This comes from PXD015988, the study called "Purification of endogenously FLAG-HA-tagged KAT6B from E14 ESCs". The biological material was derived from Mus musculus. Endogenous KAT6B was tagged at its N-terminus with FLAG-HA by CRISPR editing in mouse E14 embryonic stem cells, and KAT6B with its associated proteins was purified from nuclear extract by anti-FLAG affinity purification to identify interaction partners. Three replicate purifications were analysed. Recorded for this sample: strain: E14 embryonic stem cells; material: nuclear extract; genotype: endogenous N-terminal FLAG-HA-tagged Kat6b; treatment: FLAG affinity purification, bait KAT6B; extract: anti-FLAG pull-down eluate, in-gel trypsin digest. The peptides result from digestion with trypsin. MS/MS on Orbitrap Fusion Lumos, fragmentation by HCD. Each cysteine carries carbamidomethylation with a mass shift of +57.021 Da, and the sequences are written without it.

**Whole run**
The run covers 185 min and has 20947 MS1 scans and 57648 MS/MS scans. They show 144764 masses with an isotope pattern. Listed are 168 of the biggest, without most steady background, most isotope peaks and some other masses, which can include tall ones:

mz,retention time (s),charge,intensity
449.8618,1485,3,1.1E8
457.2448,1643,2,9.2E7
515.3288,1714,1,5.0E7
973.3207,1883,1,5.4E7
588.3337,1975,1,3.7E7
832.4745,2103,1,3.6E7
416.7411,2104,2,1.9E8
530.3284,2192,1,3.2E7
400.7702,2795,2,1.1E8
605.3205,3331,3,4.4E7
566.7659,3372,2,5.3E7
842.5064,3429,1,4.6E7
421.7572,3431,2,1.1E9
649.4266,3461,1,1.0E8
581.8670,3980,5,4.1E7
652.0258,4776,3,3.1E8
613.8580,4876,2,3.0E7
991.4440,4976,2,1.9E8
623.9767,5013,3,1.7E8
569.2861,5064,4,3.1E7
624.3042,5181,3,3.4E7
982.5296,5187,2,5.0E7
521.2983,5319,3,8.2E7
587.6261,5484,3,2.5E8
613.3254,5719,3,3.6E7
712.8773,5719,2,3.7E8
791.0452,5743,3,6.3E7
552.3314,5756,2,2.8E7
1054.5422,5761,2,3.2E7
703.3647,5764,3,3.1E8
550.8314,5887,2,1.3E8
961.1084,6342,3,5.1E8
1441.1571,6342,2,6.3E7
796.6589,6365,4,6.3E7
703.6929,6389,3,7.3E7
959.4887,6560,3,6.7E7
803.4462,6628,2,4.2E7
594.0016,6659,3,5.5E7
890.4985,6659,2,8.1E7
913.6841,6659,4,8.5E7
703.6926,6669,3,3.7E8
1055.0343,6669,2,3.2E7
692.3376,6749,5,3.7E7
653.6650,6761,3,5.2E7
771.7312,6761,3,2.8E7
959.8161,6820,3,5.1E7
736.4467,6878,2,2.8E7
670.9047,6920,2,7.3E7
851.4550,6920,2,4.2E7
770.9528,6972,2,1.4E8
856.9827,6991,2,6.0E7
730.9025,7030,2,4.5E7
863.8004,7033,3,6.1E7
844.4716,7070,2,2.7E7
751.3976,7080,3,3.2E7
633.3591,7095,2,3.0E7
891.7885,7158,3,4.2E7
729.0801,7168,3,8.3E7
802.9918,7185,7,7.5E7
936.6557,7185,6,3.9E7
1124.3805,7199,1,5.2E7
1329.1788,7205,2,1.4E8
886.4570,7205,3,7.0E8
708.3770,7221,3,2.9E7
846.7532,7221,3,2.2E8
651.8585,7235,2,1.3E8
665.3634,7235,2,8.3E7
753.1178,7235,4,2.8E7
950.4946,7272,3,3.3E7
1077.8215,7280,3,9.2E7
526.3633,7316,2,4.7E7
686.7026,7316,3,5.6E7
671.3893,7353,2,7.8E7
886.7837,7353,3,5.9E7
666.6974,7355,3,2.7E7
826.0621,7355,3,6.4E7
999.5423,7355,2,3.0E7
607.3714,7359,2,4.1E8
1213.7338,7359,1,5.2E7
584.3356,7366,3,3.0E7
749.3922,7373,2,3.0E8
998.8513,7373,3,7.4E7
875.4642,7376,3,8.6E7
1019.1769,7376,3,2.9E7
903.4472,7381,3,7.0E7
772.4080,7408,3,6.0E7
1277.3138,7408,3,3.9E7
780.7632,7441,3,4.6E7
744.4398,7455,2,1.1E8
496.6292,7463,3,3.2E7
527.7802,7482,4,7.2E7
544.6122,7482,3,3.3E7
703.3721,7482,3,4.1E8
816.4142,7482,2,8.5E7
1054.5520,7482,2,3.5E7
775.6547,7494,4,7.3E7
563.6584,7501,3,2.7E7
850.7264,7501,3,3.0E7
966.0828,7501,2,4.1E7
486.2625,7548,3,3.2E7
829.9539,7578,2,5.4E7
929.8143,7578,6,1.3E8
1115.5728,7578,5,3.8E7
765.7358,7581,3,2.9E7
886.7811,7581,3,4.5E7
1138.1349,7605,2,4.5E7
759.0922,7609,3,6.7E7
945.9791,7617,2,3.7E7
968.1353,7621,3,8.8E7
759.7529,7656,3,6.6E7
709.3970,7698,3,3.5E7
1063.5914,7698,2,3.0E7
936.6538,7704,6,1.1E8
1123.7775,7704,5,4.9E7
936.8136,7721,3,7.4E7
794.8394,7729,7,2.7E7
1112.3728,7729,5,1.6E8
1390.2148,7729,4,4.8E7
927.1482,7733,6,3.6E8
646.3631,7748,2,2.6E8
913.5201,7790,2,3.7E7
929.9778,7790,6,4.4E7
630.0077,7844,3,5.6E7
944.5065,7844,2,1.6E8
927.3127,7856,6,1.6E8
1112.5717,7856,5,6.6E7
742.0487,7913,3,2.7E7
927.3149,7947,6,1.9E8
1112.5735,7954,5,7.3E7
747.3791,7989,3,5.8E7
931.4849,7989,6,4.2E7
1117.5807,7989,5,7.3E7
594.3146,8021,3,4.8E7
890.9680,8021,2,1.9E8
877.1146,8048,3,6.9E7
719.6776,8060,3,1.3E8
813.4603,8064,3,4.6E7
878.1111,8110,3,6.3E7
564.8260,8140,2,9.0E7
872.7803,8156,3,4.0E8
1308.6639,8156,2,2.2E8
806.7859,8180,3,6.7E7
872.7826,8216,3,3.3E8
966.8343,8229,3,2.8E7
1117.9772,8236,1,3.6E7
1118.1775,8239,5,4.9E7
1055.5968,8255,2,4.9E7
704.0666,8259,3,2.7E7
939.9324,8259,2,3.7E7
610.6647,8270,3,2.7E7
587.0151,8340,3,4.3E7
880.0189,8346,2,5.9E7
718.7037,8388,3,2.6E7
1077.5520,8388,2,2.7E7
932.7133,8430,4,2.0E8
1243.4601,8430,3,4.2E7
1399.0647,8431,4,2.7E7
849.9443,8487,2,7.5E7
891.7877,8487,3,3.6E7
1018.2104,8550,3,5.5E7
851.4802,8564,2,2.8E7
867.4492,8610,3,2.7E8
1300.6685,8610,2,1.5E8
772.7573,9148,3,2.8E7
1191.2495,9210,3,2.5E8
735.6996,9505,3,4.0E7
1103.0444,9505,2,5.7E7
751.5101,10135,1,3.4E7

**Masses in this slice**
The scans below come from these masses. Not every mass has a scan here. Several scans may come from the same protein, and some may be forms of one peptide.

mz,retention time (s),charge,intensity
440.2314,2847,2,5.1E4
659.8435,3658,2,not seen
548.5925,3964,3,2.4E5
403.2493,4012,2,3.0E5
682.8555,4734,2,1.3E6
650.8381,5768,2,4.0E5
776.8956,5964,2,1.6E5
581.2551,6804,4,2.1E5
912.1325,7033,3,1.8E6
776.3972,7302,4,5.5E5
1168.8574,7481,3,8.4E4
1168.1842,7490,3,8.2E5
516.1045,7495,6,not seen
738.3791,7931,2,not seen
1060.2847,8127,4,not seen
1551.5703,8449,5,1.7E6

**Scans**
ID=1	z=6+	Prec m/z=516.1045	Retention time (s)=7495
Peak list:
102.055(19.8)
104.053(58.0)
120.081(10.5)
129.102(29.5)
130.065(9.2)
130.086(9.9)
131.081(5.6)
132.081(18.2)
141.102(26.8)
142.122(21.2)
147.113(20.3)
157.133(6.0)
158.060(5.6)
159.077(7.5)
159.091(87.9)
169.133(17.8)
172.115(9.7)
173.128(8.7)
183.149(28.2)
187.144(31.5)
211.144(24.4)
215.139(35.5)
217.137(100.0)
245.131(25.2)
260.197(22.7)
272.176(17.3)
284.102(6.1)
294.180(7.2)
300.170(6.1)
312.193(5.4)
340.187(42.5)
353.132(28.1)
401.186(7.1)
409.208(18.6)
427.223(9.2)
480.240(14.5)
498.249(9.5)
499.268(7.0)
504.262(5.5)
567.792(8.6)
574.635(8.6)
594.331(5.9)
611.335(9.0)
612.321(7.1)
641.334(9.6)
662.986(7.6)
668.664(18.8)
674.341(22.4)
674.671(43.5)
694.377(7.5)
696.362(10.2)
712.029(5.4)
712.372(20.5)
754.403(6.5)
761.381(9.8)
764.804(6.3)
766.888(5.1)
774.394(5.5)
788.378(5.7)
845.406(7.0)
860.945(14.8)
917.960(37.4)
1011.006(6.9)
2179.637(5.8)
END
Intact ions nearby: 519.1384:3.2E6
Sequence: ITPLESALMIWNSIEKEHDKLHDEIK via the M+2 peak
Certainty: high
Next best: n/a
Matched peaks:
102.055: imm E
104.053: imm M
129.102: y1-H2O
130.086: y1-NH3
147.113: y1
159.091: imm W
187.144: a2
215.139: b2
260.197: y2
294.180: b3-H2O
312.193: b3
340.187: int PLE
499.268: y8++
504.262: y4
567.792: y9++
611.335: int PLESAL
612.321: y15+++
641.334: y5
674.341: y16+++
674.671: y16+++ iso1
694.377: b7-H2O
696.362: y11++
712.029: y17+++
754.403: y6
860.945: y14++
917.960: y15++
1011.006: y16++

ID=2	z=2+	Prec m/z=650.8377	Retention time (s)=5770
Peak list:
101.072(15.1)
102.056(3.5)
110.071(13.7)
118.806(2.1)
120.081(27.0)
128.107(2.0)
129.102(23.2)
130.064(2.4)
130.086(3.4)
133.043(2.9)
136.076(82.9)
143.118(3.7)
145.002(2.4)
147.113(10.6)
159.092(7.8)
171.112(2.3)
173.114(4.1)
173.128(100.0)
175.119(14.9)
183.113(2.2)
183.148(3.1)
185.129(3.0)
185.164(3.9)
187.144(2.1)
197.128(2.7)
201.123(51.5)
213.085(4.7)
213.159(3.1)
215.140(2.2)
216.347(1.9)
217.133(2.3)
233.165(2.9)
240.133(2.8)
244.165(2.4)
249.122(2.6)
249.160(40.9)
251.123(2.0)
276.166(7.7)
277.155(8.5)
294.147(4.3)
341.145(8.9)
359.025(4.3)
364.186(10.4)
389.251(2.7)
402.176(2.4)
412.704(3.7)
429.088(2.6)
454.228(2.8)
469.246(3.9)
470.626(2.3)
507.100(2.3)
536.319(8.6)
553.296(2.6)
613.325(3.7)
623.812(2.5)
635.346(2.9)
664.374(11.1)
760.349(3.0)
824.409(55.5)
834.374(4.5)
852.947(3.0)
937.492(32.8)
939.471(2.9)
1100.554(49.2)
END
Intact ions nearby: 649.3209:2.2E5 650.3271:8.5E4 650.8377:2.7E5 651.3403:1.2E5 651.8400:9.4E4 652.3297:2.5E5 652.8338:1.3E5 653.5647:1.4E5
Sequence: TVYICQFLTR
Certainty: high
Next best: n/a
Matched peaks:
101.072: imm Q
120.081: imm F
133.043: imm C(cam)
136.076: imm Y
173.128: a2
175.119: y1
183.113: b2-H2O
187.144: int LT-CO
197.128: int LT-H2O
201.123: b2
215.140: int LT
249.160: int YI-CO
276.166: y2
277.155: int YI
364.186: b3
389.251: y3
412.704: y6++
469.246: y7++
536.319: y4
664.374: y5
824.409: y6
937.492: y7
1100.554: y8

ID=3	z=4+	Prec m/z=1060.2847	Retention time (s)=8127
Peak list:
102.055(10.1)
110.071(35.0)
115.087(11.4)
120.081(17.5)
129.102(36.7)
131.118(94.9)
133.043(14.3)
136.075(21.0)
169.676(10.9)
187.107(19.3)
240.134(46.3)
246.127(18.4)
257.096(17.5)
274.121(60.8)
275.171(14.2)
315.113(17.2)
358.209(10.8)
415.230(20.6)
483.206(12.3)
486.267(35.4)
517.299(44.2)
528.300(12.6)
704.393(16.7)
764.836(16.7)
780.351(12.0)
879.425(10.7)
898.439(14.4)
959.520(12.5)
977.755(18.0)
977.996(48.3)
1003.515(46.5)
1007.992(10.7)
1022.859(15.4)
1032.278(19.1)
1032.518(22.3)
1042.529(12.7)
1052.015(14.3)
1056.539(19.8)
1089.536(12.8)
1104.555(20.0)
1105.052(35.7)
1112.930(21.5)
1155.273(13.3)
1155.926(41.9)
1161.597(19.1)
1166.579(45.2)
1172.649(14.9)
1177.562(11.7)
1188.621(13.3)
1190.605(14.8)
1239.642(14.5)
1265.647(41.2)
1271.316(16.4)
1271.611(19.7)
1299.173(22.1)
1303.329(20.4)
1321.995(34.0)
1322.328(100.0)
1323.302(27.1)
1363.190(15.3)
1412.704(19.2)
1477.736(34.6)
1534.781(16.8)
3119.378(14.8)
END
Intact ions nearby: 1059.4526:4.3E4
Sequence: LCGPCSVQAVVLNDKFQLPVFLDSHFVYSFSPVAGPNK via the M+1 peak
Certainty: very low
Next best: LCGPCSVQAVVLNDKFQ[Deamidated]LPVFLDSHFVYSFSPVAGPNK (very low)
Matched peaks, assuming the first:
110.071: imm H
120.081: imm F
129.102: y1-H2O
133.043: imm C(cam)
136.075: imm Y
246.127: a2
274.121: b2
315.113: int CGP
358.209: y3
415.230: y4
486.267: y5
1003.515: y10
1022.859: y27+++
1104.555: y20++
1105.052: b20-NH3++
1155.273: y31+++
1166.579: y11
1265.647: y12
1321.995: y36+++
1322.328: y36+++ iso1
1412.704: y13
1477.736: b26-H2O++

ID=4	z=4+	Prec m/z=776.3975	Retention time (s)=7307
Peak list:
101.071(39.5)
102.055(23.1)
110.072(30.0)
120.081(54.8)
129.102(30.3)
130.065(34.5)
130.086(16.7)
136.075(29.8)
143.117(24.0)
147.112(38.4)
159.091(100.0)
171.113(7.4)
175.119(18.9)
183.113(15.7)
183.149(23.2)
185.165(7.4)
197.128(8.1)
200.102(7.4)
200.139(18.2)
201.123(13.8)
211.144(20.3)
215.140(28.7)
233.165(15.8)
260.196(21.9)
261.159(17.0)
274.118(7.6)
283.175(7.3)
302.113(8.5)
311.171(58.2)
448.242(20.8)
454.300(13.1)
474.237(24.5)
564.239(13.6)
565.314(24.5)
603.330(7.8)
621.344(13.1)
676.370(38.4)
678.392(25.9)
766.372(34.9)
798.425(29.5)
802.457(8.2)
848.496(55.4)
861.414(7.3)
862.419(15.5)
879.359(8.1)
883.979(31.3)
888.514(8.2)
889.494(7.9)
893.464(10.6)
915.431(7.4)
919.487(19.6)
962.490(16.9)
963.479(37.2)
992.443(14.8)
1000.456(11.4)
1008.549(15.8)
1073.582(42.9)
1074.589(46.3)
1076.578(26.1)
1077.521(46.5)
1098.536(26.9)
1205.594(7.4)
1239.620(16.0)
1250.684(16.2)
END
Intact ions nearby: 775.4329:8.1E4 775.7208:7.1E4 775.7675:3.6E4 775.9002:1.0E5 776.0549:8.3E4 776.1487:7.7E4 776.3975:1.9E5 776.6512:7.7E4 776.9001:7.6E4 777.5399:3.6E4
Sequence: GITLHDEPVDWAAAGDHVNLTLVGMDIIK via the M+2 peak
Certainty: fairly high
Next best: n/a
Matched peaks:
102.055: imm E
110.072: imm H
129.102: y1-H2O
130.086: y1-NH3
143.117: a2
147.112: y1
159.091: imm W
171.113: b2
200.102: int AAG
260.196: y2
676.370: y6
766.372: b7
883.979: y17++
888.514: y8
919.487: y18++
962.490: b9
1077.521: b10

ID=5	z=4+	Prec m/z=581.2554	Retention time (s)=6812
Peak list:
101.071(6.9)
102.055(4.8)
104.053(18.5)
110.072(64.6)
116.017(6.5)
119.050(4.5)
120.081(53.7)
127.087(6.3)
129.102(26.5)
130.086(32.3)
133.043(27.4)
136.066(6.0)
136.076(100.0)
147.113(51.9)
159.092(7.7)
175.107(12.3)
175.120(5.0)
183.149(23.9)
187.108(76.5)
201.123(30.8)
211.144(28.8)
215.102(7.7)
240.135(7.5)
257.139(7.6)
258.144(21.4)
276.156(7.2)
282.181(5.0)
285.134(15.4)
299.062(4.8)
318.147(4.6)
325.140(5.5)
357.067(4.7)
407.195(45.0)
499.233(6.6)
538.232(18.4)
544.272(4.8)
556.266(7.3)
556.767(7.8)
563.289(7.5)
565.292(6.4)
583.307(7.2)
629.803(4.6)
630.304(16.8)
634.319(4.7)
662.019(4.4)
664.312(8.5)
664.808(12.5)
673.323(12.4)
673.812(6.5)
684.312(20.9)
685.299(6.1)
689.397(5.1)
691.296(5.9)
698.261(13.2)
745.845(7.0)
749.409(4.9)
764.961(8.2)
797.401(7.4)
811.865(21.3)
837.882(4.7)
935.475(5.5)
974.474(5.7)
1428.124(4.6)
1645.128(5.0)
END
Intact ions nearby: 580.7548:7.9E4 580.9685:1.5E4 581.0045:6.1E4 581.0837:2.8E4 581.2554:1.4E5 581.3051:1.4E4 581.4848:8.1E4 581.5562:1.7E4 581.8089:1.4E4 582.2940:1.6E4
Sequence: DVFHSLFQHFSYNCMMEK via the M+2 peak
Certainty: high
Next best: n/a
Matched peaks:
101.071: imm Q
102.055: imm E
104.053: imm M
110.072: imm H
120.081: imm F
129.102: y1-H2O
130.086: y1-NH3
133.043: imm C(cam)
136.076: imm Y
147.113: y1
187.108: a2
201.123: int SL
215.102: b2
257.139: int FH-CO
258.144: y2-H2O
276.156: y2
285.134: int FH
407.195: y3
499.233: b4
538.232: y4
556.266: b9++
556.767: b9++ iso1
629.803: b10++
630.304: b10++ iso1
664.312: b11-H2O++
664.808: b11-NH3++
673.323: b11++
698.261: y5
745.845: b12-H2O++
811.865: b13++
974.474: b8

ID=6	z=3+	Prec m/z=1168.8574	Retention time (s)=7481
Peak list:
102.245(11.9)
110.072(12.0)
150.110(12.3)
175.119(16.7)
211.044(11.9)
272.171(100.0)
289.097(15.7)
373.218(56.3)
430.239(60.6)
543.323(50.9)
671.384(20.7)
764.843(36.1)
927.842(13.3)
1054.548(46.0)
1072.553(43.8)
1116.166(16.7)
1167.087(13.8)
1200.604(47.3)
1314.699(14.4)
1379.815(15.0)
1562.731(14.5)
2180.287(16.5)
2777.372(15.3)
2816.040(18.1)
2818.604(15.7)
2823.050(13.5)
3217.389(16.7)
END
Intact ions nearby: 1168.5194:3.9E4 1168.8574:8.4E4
Sequence: EGWTDSDSPEQEEVGDDAELLQCQLQLGTPR via the M+2 peak
Certainty: fairly high
Next best: n/a
Matched peaks:
175.119: y1
272.171: y2
289.097: int QC
373.218: y3
430.239: y4
543.323: y5
671.384: y6
1054.548: y9-H2O
1072.553: y9
1200.604: y10

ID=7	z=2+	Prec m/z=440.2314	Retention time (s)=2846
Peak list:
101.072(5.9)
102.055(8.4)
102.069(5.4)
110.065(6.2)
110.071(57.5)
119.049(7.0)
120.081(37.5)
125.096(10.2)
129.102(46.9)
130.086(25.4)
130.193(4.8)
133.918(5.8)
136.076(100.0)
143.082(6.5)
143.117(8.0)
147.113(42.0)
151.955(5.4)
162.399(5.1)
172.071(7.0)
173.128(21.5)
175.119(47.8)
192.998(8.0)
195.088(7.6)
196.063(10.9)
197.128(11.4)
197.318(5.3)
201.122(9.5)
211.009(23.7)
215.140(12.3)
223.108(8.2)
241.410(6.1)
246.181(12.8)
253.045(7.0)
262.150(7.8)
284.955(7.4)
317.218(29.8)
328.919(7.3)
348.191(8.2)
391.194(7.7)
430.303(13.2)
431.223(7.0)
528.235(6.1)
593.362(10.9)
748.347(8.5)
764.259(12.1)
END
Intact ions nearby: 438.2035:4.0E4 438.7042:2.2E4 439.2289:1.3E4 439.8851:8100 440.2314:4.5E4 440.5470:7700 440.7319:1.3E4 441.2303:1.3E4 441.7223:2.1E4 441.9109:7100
Sequence: NGDYIAVK
Certainty: high
Next best: n/a
Matched peaks:
129.102: y1-H2O
130.086: y1-NH3
136.076: imm Y
147.113: y1
172.071: b2
246.181: y2
317.218: y3
348.191: int YIA
430.303: y4
431.223: parent-H2O++
593.362: y5

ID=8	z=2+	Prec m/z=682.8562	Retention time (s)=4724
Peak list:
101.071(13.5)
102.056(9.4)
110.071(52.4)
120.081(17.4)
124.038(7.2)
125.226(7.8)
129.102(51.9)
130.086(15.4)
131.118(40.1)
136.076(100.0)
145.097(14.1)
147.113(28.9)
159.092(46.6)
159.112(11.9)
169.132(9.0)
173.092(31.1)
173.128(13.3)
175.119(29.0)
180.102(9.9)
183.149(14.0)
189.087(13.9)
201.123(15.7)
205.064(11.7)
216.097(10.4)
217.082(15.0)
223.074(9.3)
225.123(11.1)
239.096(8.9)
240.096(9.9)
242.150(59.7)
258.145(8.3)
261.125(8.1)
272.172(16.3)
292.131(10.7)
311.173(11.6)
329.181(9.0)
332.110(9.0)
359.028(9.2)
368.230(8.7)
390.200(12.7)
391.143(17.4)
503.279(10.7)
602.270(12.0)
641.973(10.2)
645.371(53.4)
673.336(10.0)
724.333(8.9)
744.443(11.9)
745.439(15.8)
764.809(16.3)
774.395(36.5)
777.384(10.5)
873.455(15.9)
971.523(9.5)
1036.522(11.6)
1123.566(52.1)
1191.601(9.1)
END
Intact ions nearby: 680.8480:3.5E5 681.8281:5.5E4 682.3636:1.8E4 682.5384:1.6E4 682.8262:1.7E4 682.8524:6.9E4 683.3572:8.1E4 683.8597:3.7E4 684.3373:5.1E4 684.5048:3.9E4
Sequence: IQSYVGDVLNEK
Certainty: high
Next best: n/a
Matched peaks:
101.071: imm Q
102.056: imm E
129.102: y1-H2O
130.086: y1-NH3
136.076: imm Y
147.113: y1
225.123: b2-NH3
242.150: b2
258.145: y2-H2O
311.173: b3-H2O
329.181: b3
390.200: y3
503.279: y4
774.395: y7
873.455: y8
1036.522: y9
1123.566: y10

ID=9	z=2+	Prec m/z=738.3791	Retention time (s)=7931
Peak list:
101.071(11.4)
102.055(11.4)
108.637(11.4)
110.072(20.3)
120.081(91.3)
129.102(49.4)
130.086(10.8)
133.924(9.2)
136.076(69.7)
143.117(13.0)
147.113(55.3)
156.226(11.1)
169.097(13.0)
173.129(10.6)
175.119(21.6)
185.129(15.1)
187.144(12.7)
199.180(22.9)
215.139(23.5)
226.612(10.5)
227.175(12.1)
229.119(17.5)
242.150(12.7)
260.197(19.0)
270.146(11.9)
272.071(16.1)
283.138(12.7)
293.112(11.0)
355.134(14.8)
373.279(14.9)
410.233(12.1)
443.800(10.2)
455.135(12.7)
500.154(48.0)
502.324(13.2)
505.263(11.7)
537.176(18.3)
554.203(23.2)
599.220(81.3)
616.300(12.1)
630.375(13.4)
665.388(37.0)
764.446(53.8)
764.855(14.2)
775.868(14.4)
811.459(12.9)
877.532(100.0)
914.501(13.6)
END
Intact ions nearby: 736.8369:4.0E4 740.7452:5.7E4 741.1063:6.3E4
Sequence: [Gln->pyro-Glu]-QCNNVLVYELLK
Certainty: high
Next best: n/a
Matched peaks:
101.071: imm Q
102.055: imm E
129.102: y1-H2O
130.086: y1-NH3
136.076: imm Y
147.113: y1
199.180: int LL-CO
227.175: int LL
260.197: y2
272.071: b2
293.112: int YE
373.279: y3
500.154: b4
502.324: y4
505.263: int LVYE
599.220: b5
665.388: y5
764.446: y6
877.532: y7

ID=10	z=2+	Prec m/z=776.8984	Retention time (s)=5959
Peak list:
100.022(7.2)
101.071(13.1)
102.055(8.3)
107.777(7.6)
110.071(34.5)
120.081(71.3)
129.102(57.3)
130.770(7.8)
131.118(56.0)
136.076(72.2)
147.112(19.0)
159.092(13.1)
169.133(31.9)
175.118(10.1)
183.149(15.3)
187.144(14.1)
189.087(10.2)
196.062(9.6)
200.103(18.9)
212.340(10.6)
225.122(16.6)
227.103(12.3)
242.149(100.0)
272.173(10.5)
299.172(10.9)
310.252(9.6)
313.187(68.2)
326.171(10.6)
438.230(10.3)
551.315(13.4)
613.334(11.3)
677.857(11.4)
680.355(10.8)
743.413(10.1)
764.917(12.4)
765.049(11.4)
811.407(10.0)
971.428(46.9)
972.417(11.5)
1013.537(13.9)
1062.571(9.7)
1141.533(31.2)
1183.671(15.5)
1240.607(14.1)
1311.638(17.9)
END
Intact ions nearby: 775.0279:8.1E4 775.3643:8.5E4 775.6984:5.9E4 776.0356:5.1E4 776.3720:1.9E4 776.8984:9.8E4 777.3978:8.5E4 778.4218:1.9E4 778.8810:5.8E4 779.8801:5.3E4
Sequence: IQAVAVCMEIGSFK
Certainty: high
Next best: n/a
Matched peaks:
101.071: imm Q
102.055: imm E
120.081: imm F
129.102: y1-H2O
147.112: y1
200.103: int QA
225.122: b2-NH3
242.149: b2
299.172: int QAV
313.187: b3
438.230: y4
551.315: y5
680.355: y6
811.407: y7
971.428: y8
1141.533: y10
1240.607: y11
1311.638: y12

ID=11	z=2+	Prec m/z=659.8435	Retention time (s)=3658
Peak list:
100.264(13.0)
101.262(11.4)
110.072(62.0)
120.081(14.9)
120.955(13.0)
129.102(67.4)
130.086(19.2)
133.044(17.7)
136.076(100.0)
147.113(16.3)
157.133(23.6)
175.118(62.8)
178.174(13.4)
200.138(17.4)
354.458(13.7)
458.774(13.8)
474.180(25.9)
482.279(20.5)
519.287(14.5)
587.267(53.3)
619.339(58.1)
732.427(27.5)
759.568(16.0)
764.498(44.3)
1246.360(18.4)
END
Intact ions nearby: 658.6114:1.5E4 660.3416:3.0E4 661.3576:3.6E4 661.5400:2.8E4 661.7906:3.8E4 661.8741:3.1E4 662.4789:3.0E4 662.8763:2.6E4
Sequence: DSAEAIIHGLHR
Certainty: high
Next best: n/a
Matched peaks:
110.072: imm H
175.118: y1
458.774: y8++
474.180: b5
482.279: y4
587.267: b6
619.339: y5
732.427: y6

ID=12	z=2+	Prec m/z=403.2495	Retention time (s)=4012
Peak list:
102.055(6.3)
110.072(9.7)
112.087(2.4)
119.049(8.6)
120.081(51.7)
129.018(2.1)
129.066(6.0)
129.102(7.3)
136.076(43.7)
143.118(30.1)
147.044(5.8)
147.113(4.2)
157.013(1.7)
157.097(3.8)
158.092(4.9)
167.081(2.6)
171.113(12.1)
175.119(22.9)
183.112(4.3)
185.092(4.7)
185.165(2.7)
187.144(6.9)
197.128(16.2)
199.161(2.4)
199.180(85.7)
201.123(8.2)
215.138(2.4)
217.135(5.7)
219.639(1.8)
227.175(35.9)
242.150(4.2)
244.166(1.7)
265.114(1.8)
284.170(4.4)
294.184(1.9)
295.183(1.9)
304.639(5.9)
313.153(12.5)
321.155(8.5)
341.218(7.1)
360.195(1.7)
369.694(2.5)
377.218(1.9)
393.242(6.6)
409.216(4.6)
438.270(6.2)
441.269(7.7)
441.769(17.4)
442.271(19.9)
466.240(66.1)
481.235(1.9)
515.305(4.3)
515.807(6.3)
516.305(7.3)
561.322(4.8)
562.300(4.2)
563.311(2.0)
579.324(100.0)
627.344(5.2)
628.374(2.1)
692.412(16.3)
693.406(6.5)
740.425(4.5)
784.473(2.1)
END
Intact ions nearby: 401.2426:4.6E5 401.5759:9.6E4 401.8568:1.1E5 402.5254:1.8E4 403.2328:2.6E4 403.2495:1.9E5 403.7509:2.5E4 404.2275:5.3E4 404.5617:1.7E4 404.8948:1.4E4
Sequence: LLIGAYR
Certainty: high
Next best: n/a
Matched peaks:
112.087: imm R-NH3
129.066: int GA
136.076: imm Y
143.118: int IG-CO
158.092: y1-NH3
171.113: int IG
175.119: y1
199.180: a2
227.175: b2
242.150: int IGA
321.155: y2-NH3
409.216: y3
466.240: y4
562.300: y5-NH3
579.324: y5
692.412: y6

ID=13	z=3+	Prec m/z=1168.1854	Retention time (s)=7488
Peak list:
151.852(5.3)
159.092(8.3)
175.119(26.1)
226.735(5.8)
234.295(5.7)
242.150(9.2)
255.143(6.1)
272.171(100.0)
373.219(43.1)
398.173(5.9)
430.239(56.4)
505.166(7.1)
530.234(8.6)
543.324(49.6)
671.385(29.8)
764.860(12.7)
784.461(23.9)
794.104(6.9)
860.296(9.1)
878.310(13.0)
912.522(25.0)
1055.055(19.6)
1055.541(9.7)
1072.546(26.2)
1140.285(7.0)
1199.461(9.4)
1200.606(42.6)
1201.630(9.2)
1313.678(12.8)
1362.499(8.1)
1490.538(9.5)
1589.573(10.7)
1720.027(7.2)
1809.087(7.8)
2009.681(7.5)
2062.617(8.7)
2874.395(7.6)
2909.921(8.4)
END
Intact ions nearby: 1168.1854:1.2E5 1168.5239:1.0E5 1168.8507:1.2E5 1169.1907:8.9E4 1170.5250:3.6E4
Sequence: EGWTDSDSPEQEEVGDDAELLQCQLQLGTPR
Certainty: fairly high
Next best: n/a
Matched peaks:
159.092: imm W
175.119: y1
242.150: int LQ
255.143: y2-NH3
272.171: y2
373.219: y3
430.239: y4
530.234: int LQCQ
543.324: y5
671.385: y6
784.461: y7
860.296: b8-H2O
878.310: b8
912.522: y8
1055.541: y9-NH3
1072.546: y9
1200.606: y10
1313.678: y11
1490.538: b13

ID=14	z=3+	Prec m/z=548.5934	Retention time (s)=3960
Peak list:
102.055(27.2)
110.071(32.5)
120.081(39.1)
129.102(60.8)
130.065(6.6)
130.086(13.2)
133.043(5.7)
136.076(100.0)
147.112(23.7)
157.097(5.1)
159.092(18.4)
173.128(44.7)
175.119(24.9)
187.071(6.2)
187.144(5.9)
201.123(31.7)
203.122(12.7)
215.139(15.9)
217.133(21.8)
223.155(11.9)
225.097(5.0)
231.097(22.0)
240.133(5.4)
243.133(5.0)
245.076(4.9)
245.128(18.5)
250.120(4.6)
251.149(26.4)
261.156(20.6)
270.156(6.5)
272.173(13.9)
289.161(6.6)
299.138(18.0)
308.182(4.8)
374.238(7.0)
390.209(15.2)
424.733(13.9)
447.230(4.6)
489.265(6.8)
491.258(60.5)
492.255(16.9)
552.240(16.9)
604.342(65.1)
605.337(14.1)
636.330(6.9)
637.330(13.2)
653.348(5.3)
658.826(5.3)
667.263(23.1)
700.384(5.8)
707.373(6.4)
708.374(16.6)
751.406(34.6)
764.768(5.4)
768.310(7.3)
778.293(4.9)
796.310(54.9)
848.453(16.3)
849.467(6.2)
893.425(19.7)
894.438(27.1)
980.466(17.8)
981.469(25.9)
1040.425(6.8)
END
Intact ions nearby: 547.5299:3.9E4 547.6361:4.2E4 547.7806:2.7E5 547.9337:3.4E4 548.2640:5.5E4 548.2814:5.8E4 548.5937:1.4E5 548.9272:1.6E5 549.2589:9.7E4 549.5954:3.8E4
Sequence: HLDGEDEPFITTNR
Certainty: high
Next best: n/a
Matched peaks:
102.055: imm E
110.071: imm H
120.081: imm F
175.119: y1
223.155: a2
251.149: b2
289.161: y2
390.209: y3
424.733: y7++
491.258: y4
552.240: b5
604.342: y5
667.263: b6
751.406: y6
768.310: a7
778.293: b7-H2O
796.310: b7
848.453: y7
1040.425: b9

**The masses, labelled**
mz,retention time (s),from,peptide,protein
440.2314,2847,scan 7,NGDYIAVK,Mphosph8
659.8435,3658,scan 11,DSAEAIIHGLHR,Terf1
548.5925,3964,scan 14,HLDGEDEPFITTNR,Mphosph8
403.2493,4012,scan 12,LLIGAYR,Mphosph8 (or a close relative)
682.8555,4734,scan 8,IQSYVGDVLNEK,a variant or close relative of Terf1
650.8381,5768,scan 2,TVYICQFLTR,Terf1
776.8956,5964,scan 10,IQAVAVCMEIGSFK,Terf1
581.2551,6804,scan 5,DVFHSLFQHFSYNCMMEK via the M+2 peak,a variant or close relative of Terf1
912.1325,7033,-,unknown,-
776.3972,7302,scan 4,GITLHDEPVDWAAAGDHVNLTLVGMDIIK via the M+2 peak,Hbs1l
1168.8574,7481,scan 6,EGWTDSDSPEQEEVGDDAELLQCQLQLGTPR via the M+2 peak,Terf1
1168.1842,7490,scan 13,EGWTDSDSPEQEEVGDDAELLQCQLQLGTPR,Terf1
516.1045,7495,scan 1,ITPLESALMIWNSIEKEHDKLHDEIK via the M+2 peak,Terf1
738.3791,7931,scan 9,[Gln->pyro-Glu]-QCNNVLVYELLK,Mphosph8
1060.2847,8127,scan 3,LCGPCSVQAVVLNDKFQLPVFLDSHFVYSFSPVAGPNK via the M+1 peak (only a guess),"Mphosph8, if the peptide is right"
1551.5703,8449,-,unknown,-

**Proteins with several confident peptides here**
- Scans 1, 2, 5, 6, 8, 10, 11 and 13: 7 peptides of Telomeric repeat-binding factor 1 (Terf1, P70371) or of its close relatives.
- Scans 7, 9, 12 and 14: 4 peptides of M-phase phosphoprotein 8 (Mphosph8, Q3TYA6). These scans cover residues 549-562, 574-581, 707-718 and 848-854 of its 858 residues. 1 of the peptides could also come from a close relative. Scan 3 may belong here too.